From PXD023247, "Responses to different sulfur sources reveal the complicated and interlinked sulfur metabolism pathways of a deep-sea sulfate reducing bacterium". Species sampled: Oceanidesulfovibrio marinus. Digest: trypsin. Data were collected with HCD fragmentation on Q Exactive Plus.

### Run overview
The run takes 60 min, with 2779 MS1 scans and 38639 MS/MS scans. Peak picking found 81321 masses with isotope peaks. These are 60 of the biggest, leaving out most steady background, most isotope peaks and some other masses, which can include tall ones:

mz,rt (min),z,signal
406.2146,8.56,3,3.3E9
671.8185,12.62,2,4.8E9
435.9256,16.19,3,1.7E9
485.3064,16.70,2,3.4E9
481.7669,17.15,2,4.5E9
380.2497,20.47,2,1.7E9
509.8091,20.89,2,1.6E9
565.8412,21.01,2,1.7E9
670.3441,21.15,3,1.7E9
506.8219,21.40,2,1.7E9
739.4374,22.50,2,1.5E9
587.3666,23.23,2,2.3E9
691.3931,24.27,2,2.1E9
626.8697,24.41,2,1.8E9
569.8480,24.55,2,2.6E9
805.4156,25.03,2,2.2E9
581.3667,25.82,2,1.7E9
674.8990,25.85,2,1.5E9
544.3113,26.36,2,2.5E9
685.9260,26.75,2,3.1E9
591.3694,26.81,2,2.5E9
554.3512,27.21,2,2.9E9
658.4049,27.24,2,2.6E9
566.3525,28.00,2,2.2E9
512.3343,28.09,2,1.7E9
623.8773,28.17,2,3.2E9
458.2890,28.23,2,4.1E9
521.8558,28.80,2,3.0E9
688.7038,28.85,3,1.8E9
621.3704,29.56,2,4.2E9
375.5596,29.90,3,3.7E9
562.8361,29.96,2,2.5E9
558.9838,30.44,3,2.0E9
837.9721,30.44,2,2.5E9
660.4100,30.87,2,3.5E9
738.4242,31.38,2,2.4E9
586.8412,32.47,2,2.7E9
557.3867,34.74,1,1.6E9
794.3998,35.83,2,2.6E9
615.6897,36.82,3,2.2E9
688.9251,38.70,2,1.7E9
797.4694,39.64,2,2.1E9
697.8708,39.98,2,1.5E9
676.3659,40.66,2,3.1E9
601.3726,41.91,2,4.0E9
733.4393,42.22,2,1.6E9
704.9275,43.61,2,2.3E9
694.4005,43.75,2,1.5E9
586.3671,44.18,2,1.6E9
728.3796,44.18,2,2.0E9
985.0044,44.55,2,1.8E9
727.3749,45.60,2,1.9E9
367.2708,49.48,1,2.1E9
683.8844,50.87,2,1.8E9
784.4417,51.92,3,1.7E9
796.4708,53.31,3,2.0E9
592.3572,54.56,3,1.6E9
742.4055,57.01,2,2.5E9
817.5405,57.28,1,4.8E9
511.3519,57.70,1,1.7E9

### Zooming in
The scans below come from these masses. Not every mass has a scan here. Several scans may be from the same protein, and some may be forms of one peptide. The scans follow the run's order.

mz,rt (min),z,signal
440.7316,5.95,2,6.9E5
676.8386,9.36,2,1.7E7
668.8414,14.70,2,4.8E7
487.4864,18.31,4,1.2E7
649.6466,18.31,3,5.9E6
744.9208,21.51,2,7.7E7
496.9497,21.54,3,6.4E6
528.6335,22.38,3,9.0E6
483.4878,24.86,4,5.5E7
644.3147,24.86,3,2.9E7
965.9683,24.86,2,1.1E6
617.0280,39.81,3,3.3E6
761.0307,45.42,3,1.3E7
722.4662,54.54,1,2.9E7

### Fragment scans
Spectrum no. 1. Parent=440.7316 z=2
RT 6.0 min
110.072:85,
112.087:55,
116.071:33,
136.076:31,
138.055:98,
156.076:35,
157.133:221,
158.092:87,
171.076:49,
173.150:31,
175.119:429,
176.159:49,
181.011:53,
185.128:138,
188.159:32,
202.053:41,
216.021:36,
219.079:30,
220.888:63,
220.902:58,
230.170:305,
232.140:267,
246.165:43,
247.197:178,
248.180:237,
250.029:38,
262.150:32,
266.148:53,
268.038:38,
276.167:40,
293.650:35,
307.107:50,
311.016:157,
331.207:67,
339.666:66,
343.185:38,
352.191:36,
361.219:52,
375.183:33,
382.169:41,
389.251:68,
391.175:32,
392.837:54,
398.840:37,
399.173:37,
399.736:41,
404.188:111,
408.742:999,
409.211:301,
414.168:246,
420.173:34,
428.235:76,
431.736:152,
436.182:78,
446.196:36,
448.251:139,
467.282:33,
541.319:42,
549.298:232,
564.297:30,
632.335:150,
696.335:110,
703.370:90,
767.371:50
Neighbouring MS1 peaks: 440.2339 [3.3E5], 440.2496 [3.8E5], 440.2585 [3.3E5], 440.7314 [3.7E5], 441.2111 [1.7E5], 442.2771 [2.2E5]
Labelled peaks:
| m/z | ion |
|---|---|
| 112.09 | immonium R-NH3 |
| 157.13 | a2 |
| 158.09 | y1-NH3 |
| 175.12 | y1 |
| 185.13 | b2 |
| 262.15 | y2 |
| 266.15 | y5-H2O++ |
| 339.67 | y6-H2O++ |
| 361.22 | y3 |
| 375.18 | y7-H2O++ |
| 448.25 | y4 |
| 549.30 | y5 |
| 632.34 | y6-CH4SO |
| 696.34 | y6 |
| 703.37 | y7-CH4SO |
| 767.37 | y7 |
Possible peptides:
- LAM(+15.99)TSVSR [0.99]
From: 4-alpha-glucanotransferase (malQ, A0ABX6NGN0)

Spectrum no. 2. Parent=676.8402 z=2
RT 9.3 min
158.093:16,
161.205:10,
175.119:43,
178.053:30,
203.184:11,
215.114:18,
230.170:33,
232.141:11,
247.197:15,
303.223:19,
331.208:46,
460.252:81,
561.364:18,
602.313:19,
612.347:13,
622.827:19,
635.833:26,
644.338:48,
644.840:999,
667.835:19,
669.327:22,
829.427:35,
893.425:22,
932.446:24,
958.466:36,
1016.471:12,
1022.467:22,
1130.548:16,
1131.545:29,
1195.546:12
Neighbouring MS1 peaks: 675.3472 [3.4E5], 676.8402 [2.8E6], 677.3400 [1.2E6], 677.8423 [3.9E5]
Labelled peaks:
| m/z | ion |
|---|---|
| 158.09 | y1-NH3 |
| 175.12 | y1 |
| 215.11 | y2-NH3 |
| 230.17 | whole tag |
| 232.14 | y2 |
| 303.22 | a1 |
| 331.21 | y3 |
| 460.25 | y4 |
| 644.84 | p-CH4SO++ |
| 667.84 | p-H2O++ |
| 829.43 | b6-CH4SO |
| 893.43 | b6 |
| 958.47 | y9-CH4SO |
| 1022.47 | b7 |
Possible peptides:
- (+229.16)-TM(+15.99)QATDEVGR [0.90]
From: HAMP domain-containing protein (E8L03_18310, A0ABX6NKK7)

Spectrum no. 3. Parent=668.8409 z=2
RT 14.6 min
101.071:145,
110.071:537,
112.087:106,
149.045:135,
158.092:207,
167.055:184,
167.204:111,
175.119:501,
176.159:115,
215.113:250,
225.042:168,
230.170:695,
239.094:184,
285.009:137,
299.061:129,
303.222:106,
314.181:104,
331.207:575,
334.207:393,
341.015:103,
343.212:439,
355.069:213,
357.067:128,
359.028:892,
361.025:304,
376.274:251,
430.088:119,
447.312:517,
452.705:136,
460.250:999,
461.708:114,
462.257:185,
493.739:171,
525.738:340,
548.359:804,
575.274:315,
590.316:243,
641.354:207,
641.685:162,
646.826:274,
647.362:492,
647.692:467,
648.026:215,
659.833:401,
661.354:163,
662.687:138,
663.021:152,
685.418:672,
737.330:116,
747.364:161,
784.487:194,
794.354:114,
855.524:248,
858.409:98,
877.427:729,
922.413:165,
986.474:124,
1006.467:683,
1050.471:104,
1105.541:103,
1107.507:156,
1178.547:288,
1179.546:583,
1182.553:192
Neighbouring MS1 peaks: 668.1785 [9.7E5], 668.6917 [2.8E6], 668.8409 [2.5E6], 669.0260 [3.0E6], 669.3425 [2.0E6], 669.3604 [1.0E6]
Relative to scan 2, the neutral mass is about 16.00 Da lighter. The peaks in common include scan 2's y1, y3 and y4. Shifted by that mass: that scan's b6 to 877.43, b7 to 1006.47.
Labelled peaks:
| m/z | ion |
|---|---|
| 101.07 | immonium Q |
| 112.09 | immonium R-NH3 |
| 158.09 | y1-NH3 |
| 175.12 | y1 |
| 215.11 | y2-NH3 |
| 230.17 | whole tag |
| 303.22 | a1 |
| 314.18 | y3-NH3 |
| 331.21 | y3 |
| 460.25 | y4 |
| 462.26 | b2 |
| 575.27 | y5 |
| 590.32 | b3 |
| 659.83 | p-H2O++ |
| 661.35 | b4 |
| 747.36 | y7 |
| 877.43 | b6 |
| 1006.47 | b7 |
| 1105.54 | b8 |
Possible peptides:
- (+229.16)-TMQATDEVGR [0.99]
From: HAMP domain-containing protein (E8L03_18310, A0ABX6NKK7)
Probable co-eluting peptide: (+229.16)-DGSM(+15.99)TGQQVAVHTAK(+229.16) [z=3] - y1 376.27, y2 447.31, y3 548.36, y4 685.42, b5 737.33, y5 784.49, b6 794.35, y6 855.52, b7 922.41, b8 1050.47

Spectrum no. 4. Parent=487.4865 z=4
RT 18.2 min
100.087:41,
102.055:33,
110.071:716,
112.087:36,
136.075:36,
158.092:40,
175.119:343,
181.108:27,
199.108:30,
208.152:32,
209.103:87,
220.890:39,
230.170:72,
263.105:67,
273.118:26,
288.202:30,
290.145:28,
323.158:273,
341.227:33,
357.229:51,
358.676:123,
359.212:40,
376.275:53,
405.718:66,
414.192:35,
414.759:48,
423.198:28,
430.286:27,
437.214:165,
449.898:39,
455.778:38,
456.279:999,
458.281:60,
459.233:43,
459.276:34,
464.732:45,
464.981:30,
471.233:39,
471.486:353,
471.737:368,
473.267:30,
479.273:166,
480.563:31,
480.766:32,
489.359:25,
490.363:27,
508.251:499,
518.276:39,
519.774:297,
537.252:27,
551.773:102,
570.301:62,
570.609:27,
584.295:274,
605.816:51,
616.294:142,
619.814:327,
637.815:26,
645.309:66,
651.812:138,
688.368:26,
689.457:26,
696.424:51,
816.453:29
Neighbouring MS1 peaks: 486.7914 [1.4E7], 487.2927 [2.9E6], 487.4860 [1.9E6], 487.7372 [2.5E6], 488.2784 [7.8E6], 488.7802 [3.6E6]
Labelled peaks:
| m/z | ion |
|---|---|
| 102.06 | immonium E |
| 110.07 | immonium H |
| 112.09 | immonium R-NH3 |
| 158.09 | y1-NH3 |
| 175.12 | y1 |
| 230.17 | whole tag |
| 273.12 | y2-NH3 |
| 290.15 | y2 |
| 323.16 | y5++ |
| 358.68 | y6++ |
| 414.19 | y7-H2O++ |
| 423.20 | y7++ |
| 437.21 | y3 |
| 471.49 | p-CH4SO++++ |
| 471.74 | p-CH4SO++++ isotope |
| 480.56 | b10+++ |
| 508.25 | y4 |
| 537.25 | y9++ |
| 551.77 | b7++ |
| 616.29 | b8++ |
| 645.31 | y5 |
| 651.81 | b9++ |
Possible peptides:
- (+229.16)-M(+15.99)RPEDLDEAHAFDR [0.99]
From: 4-alpha-glucanotransferase (malQ, A0ABX6NGN0)

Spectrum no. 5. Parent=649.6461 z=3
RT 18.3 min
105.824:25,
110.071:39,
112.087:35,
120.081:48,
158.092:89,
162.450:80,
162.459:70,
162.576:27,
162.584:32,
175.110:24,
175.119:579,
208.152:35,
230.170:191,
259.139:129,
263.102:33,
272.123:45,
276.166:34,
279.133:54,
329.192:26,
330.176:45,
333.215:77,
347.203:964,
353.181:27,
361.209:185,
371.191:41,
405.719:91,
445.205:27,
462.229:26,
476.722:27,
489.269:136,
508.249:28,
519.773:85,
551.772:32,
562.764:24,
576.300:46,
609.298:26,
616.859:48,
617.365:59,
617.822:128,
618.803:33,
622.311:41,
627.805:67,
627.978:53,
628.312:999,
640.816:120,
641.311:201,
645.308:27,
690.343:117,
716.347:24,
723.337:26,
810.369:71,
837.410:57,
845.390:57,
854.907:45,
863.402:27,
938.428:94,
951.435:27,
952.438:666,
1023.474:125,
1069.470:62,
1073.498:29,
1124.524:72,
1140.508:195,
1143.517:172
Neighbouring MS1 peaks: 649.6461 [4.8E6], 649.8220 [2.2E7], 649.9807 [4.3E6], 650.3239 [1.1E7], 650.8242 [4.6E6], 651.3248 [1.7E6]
Same neutral mass as scan 4, in a different charge state and at about the same time. Recurring here: that scan's b7++, y1, y4 and y5.
Labelled peaks:
| m/z | ion |
|---|---|
| 110.07 | immonium H |
| 112.09 | immonium R-NH3 |
| 120.08 | immonium F |
| 158.09 | y1-NH3 |
| 175.12 | y1 |
| 230.17 | whole tag |
| 508.25 | y4 |
| 551.77 | b7++ |
| 628.31 | p-CH4SO+++ |
| 645.31 | y5 |
| 716.35 | y6 |
| 845.39 | y7 |
| 1073.50 | y9 |
Possible peptides:
- (+229.16)-M(+15.99)RPEDLDEAHAFDR [0.90]
From: 4-alpha-glucanotransferase (malQ, A0ABX6NGN0)
Probable co-eluting peptide: (+229.16)-MQSNFDATR [z=2] - y2 276.17, y3 347.20, y4 462.23, b2 489.27, b3 576.30, y5 609.30, b4 690.34, y6 723.34, y7 810.37, b5 837.41, y8 938.43, b6 952.44, b7 1023.47, b8 1124.52

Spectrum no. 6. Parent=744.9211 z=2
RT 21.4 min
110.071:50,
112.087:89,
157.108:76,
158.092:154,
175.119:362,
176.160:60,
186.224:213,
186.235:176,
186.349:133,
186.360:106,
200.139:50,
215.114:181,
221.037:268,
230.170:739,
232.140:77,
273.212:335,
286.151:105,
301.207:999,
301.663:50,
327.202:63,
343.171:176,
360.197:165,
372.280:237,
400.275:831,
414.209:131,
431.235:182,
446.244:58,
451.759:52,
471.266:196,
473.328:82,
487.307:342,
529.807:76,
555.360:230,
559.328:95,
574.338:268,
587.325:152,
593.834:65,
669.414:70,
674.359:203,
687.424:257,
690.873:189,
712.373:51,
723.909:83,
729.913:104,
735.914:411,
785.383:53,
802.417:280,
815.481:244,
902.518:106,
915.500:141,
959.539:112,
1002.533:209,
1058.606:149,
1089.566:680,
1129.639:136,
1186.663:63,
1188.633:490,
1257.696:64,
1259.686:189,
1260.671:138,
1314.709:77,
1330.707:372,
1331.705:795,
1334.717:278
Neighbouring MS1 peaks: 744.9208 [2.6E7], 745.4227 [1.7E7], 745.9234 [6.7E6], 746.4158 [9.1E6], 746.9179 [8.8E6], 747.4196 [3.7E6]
Labelled peaks:
| m/z | ion |
|---|---|
| 112.09 | immonium R-NH3 |
| 157.11 | y1-H2O |
| 158.09 | y1-NH3 |
| 175.12 | y1 |
| 215.11 | y2-NH3 |
| 230.17 | whole tag |
| 232.14 | y2 |
| 273.21 | a1 |
| 286.15 | y3-NH3 |
| 301.21 | b1 |
| 343.17 | y4-NH3 |
| 360.20 | y4 |
| 372.28 | a2 |
| 400.28 | b2 |
| 414.21 | y5-NH3 |
| 431.24 | y5 |
| 487.31 | b3 |
| 574.34 | b4 |
| 587.33 | y7 |
| 669.41 | b5-H2O |
| 674.36 | y8 |
| 687.42 | b5 |
| 735.91 | p-H2O++ |
| 785.38 | y9-NH3 |
| 802.42 | y9 |
| 815.48 | b6 |
| 902.52 | b7 |
| 915.50 | y10 |
| 959.54 | b8 |
| 1002.53 | y11 |
| 1058.61 | b9 |
| 1089.57 | y12 |
| 1129.64 | b10 |
| 1186.66 | b11 |
| 1188.63 | y13 |
| 1257.70 | b12 |
| 1314.71 | b13 |
Possible peptides:
- (+229.16)-AVSSIQSGVAGAGR [0.99]
From: HAMP domain-containing protein (E8L03_18310, A0ABX6NKK7)

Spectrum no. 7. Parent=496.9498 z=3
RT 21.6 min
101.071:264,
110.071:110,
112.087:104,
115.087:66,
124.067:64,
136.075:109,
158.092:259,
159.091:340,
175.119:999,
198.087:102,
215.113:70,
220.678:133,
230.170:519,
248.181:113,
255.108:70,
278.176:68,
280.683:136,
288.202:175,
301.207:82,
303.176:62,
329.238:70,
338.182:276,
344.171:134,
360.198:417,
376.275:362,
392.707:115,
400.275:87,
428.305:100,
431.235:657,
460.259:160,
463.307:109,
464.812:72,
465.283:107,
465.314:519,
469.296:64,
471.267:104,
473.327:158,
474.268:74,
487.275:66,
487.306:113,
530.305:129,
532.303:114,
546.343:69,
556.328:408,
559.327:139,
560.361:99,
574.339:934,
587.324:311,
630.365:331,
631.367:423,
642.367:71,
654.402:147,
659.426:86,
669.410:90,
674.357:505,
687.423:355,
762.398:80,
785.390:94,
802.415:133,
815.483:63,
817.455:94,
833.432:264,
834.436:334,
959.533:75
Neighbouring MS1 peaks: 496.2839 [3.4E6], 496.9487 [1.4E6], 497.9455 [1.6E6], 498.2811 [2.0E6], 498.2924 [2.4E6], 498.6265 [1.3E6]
The same neutral mass as scan 6, at another charge and at about the same time. The peaks in common include that scan's b6, b8, y1, y4, y5, y7, y8 and y9.
Labelled peaks:
| m/z | ion |
|---|---|
| 101.07 | immonium Q |
| 112.09 | immonium R-NH3 |
| 158.09 | y1-NH3 |
| 175.12 | y1 |
| 215.11 | y2-NH3 |
| 230.17 | whole tag |
| 301.21 | b1 |
| 303.18 | y3 |
| 360.20 | y4 |
| 392.71 | y9-H2O++ |
| 400.28 | b2 |
| 431.24 | y5 |
| 469.30 | b3-H2O |
| 487.31 | b3 |
| 530.31 | y6 |
| 546.34 | a4 |
| 556.33 | b4-H2O |
| 574.34 | b4 |
| 587.32 | y7 |
| 659.43 | a5 |
| 669.41 | b5-H2O |
| 674.36 | y8 |
| 687.42 | b5 |
| 785.39 | y9-NH3 |
| 802.42 | y9 |
| 815.48 | b6 |
| 959.53 | b8 |
Possible peptides:
- (+229.16)-AVSSIQSGVAGAGR [0.99]
From: HAMP domain-containing protein (E8L03_18310, A0ABX6NKK7)

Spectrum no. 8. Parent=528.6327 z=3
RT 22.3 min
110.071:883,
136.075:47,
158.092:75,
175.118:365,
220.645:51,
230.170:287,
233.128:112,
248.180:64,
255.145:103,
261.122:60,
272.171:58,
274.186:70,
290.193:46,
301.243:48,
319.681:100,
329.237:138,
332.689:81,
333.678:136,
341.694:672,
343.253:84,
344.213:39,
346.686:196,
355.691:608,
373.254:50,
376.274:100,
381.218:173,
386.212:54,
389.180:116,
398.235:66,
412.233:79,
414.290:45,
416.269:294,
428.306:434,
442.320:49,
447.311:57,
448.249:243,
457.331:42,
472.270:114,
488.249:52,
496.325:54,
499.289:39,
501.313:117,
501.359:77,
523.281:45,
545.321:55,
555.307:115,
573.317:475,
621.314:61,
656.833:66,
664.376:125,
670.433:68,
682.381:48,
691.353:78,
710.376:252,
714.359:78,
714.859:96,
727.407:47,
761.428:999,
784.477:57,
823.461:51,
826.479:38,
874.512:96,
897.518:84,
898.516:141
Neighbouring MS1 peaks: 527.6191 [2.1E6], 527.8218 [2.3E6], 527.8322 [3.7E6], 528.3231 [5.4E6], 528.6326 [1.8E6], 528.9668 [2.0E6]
Labelled peaks:
| m/z | ion |
|---|---|
| 110.07 | immonium H |
| 136.08 | immonium Y |
| 158.09 | y1-NH3 |
| 175.12 | y1 |
| 230.17 | whole tag |
| 233.13 | internal PY-CO |
| 261.12 | internal PY |
| 274.19 | y2 |
| 332.69 | y5++ |
| 344.21 | b1 |
| 346.69 | b4-H2O++ |
| 355.69 | b4++ |
| 373.25 | y3 |
| 381.22 | y6++ |
| 389.18 | internal PYQ |
| 412.23 | b5++ |
| 472.27 | b2 |
| 488.25 | internal PYQV |
| 501.31 | y4 |
| 545.32 | a3 |
| 555.31 | b3-H2O |
| 573.32 | b3 |
| 664.38 | y5 |
| 682.38 | a4 |
| 710.38 | b4 |
| 761.43 | y6 |
| 823.46 | b5 |
| 874.51 | y7 |
Possible peptides:
- (+229.16)-NQTHLPYQVVR [0.99]
From: HAMP domain-containing protein (E8L03_18310, A0ABX6NKK7)

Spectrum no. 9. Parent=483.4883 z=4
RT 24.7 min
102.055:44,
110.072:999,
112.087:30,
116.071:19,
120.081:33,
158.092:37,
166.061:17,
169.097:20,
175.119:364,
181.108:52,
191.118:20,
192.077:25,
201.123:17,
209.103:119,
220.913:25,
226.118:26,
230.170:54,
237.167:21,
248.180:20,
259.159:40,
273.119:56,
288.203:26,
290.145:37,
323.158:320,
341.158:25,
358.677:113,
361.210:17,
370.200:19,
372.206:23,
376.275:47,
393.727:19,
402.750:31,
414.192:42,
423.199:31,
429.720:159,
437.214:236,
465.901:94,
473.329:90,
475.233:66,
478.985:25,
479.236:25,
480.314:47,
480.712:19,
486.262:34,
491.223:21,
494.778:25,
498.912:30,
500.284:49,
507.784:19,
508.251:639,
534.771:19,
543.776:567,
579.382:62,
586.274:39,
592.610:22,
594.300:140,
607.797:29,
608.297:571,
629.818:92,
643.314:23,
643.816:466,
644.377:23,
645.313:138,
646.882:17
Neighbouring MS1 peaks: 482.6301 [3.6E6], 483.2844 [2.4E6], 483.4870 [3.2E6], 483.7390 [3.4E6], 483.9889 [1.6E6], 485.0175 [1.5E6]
Relative to scan 5, this peptide measures about 15.99 Da lighter. Recurring here: that scan's y1, y4 and y5. Shifted by that mass, divided by the ion's charge: that scan's b7++ to 543.78.
Labelled peaks:
| m/z | ion |
|---|---|
| 102.06 | immonium E |
| 110.07 | immonium H |
| 112.09 | immonium R-NH3 |
| 120.08 | immonium F |
| 158.09 | y1-NH3 |
| 175.12 | y1 |
| 181.11 | internal AH-CO |
| 209.10 | internal AH |
| 230.17 | whole tag |
| 259.16 | b2++ |
| 273.12 | y2-NH3 |
| 290.15 | y2 |
| 323.16 | y5++ |
| 358.68 | y6++ |
| 361.21 | b1 |
| 372.21 | b4++ |
| 414.19 | y7-H2O++ |
| 423.20 | y7++ |
| 429.72 | b5++ |
| 437.21 | y3 |
| 475.23 | b10+++ |
| 478.99 | p-H2O++++ |
| 479.24 | p-H2O++++ isotope |
| 480.71 | y8++ |
| 486.26 | b6++ |
| 491.22 | y4-NH3 |
| 498.91 | b11+++ |
| 500.28 | b2-NH3 |
| 508.25 | y4 |
| 534.77 | b7-H2O++ |
| 543.78 | b7++ |
| 586.27 | b13+++ |
| 608.30 | b8++ |
| 643.82 | b9++ |
| 645.31 | y5 |
Possible peptides:
- (+229.16)-MRPEDLDEAHAFDR [0.99]
From: 4-alpha-glucanotransferase (malQ, A0ABX6NGN0)

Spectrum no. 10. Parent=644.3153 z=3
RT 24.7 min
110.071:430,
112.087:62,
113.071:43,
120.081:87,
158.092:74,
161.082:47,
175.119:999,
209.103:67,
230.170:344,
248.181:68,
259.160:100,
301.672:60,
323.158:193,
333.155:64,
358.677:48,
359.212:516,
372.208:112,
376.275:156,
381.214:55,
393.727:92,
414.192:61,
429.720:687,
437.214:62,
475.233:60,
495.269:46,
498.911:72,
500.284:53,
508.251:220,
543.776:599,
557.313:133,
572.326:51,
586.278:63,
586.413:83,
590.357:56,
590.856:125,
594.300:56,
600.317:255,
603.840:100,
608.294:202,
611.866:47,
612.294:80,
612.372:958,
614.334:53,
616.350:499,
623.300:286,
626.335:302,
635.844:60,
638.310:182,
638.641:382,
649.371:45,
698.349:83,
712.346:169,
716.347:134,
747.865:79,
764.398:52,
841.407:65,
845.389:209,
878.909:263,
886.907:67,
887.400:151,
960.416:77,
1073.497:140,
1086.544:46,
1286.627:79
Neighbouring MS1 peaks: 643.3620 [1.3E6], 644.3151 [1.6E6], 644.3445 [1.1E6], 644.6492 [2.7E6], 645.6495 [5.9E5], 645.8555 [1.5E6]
The same neutral mass as scan 9, at another charge and at about the same time. The peaks in common include that scan's b5++, b7++, b8++, y1, y3, y4, y5++ and y6++.
Labelled peaks:
| m/z | ion |
|---|---|
| 110.07 | immonium H |
| 112.09 | immonium R-NH3 |
| 120.08 | immonium F |
| 158.09 | y1-NH3 |
| 175.12 | y1 |
| 209.10 | internal AH |
| 230.17 | whole tag |
| 259.16 | b2++ |
| 323.16 | y5++ |
| 358.68 | y6++ |
| 372.21 | b4++ |
| 414.19 | y7-H2O++ |
| 429.72 | b5++ |
| 437.21 | y3 |
| 500.28 | b2-NH3 |
| 508.25 | y4 |
| 543.78 | b7++ |
| 608.29 | b8++ |
| 638.31 | p-H2O+++ |
| 638.64 | p-NH3+++ |
| 712.35 | b10++ |
| 716.35 | y6 |
| 747.87 | b11++ |
| 841.41 | b5-NH3 |
| 845.39 | y7 |
| 878.91 | b13++ |
| 960.42 | y8 |
| 1073.50 | y9 |
| 1086.54 | b7 |
| 1286.63 | b9 |
Possible peptides:
- (+229.16)-MRPEDLDEAHAFDR [0.99]
From: 4-alpha-glucanotransferase (malQ, A0ABX6NGN0)

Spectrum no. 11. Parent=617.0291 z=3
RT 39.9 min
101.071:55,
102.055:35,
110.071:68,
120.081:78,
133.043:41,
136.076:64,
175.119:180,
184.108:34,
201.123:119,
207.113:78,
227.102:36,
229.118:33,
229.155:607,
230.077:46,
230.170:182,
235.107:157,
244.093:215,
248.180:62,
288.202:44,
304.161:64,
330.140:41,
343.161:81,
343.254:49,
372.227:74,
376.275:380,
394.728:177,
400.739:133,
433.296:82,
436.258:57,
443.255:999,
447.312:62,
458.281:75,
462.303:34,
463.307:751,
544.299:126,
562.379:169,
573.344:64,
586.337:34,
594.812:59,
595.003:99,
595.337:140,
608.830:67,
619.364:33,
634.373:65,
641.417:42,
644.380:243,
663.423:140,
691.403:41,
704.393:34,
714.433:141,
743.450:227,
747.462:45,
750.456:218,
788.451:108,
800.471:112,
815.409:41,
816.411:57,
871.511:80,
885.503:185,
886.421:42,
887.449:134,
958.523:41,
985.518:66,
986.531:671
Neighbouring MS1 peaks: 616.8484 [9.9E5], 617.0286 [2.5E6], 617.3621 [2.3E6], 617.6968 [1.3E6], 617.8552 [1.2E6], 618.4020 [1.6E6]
Labelled peaks:
| m/z | ion |
|---|---|
| 102.06 | immonium E |
| 230.17 | whole tag |
| 244.09 | internal GAD |
| 343.16 | internal VGAD |
| 343.25 | b1 |
| 376.28 | y1 |
| 463.31 | y2 |
| 562.38 | y3 |
| 573.34 | b3 |
| 644.38 | b4 |
| 663.42 | y4 |
| 743.45 | b5 |
| 750.46 | y5 |
| 800.47 | b6 |
| 871.51 | b7 |
| 986.53 | b8 |
Possible peptides:
- (+229.16)-LTEAVGADISTVSK(+229.16) [0.99]
From: ArsR family transcriptional regulator (DQK91_12150, A0A6P1ZJN2)

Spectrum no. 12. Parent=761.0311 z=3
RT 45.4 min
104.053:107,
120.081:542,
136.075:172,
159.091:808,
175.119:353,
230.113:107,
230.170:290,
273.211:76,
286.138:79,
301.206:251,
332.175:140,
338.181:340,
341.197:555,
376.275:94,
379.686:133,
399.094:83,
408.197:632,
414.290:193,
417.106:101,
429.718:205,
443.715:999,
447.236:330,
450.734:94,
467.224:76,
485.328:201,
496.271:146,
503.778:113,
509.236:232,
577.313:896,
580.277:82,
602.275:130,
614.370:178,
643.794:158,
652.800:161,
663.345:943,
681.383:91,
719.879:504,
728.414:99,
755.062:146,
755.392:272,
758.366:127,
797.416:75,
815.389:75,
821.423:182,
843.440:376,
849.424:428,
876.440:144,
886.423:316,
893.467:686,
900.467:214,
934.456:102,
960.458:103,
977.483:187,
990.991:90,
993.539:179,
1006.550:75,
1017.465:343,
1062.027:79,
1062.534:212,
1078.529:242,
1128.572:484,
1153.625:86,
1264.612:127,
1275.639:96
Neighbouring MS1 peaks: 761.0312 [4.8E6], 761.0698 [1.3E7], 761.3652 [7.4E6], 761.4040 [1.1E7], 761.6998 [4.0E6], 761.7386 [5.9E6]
Labelled peaks:
| m/z | ion |
|---|---|
| 104.05 | immonium M |
| 120.08 | immonium F |
| 136.08 | immonium Y |
| 159.09 | immonium W |
| 175.12 | y1 |
| 230.11 | internal TQ |
| 230.17 | whole tag |
| 332.18 | y5++ |
| 338.18 | y2 |
| 379.69 | b4++ |
| 408.20 | b5++ |
| 443.72 | b6++ |
| 467.22 | y3 |
| 496.27 | b2 |
| 509.24 | b7++ |
| 602.28 | b8++ |
| 643.79 | b9-H2O++ |
| 652.80 | b9++ |
| 663.35 | y5 |
| 758.37 | b4 |
| 815.39 | b5 |
| 849.42 | y6 |
| 886.42 | b6 |
| 960.46 | y7-NH3 |
| 977.48 | y7 |
| 1017.47 | b7 |
| 1078.53 | y8 |
| 1264.61 | y9 |
Possible peptides:
- (+229.16)-EHFDGAMWTQWPVEYR [0.99]
From: 4-alpha-glucanotransferase (malQ, A0ABX6NGN0)

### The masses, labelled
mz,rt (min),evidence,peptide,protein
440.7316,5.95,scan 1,LAM(+15.99)TSVSR,malQ
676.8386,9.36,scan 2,(+229.16)-TM(+15.99)QATDEVGR,HAMP domain-containing protein (A0ABX6NKK7)
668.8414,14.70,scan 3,(+229.16)-TMQATDEVGR,HAMP domain-containing protein (A0ABX6NKK7)
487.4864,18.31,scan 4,(+229.16)-M(+15.99)RPEDLDEAHAFDR,malQ
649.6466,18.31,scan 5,(+229.16)-M(+15.99)RPEDLDEAHAFDR,malQ
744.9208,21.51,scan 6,(+229.16)-AVSSIQSGVAGAGR,HAMP domain-containing protein (A0ABX6NKK7)
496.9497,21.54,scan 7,(+229.16)-AVSSIQSGVAGAGR,HAMP domain-containing protein (A0ABX6NKK7)
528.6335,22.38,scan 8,(+229.16)-NQTHLPYQVVR,HAMP domain-containing protein (A0ABX6NKK7)
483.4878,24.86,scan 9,(+229.16)-MRPEDLDEAHAFDR,malQ
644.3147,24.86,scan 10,(+229.16)-MRPEDLDEAHAFDR,malQ
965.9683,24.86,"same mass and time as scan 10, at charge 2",(+229.16)-MRPEDLDEAHAFDR,malQ
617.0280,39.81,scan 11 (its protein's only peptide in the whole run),(+229.16)-LTEAVGADISTVSK(+229.16),ArsR family transcriptional regulator (A0A6P1ZJN2) (rests on one peptide)
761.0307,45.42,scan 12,(+229.16)-EHFDGAMWTQWPVEYR,malQ
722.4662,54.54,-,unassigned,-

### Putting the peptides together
- Scans 1, 4, 5, 9, 10 and 12: 3 peptides of 4-alpha-glucanotransferase (malQ, A0ABX6NGN0). These scans cover residues 152-167, 437-444 and 476-489 of its 504 residues.
- Scans 2, 3, 6, 7 and 8: 3 peptides of HAMP domain-containing protein (E8L03_18310, A0ABX6NKK7). These scans cover residues 64-74 and 645-668 of its 767 residues.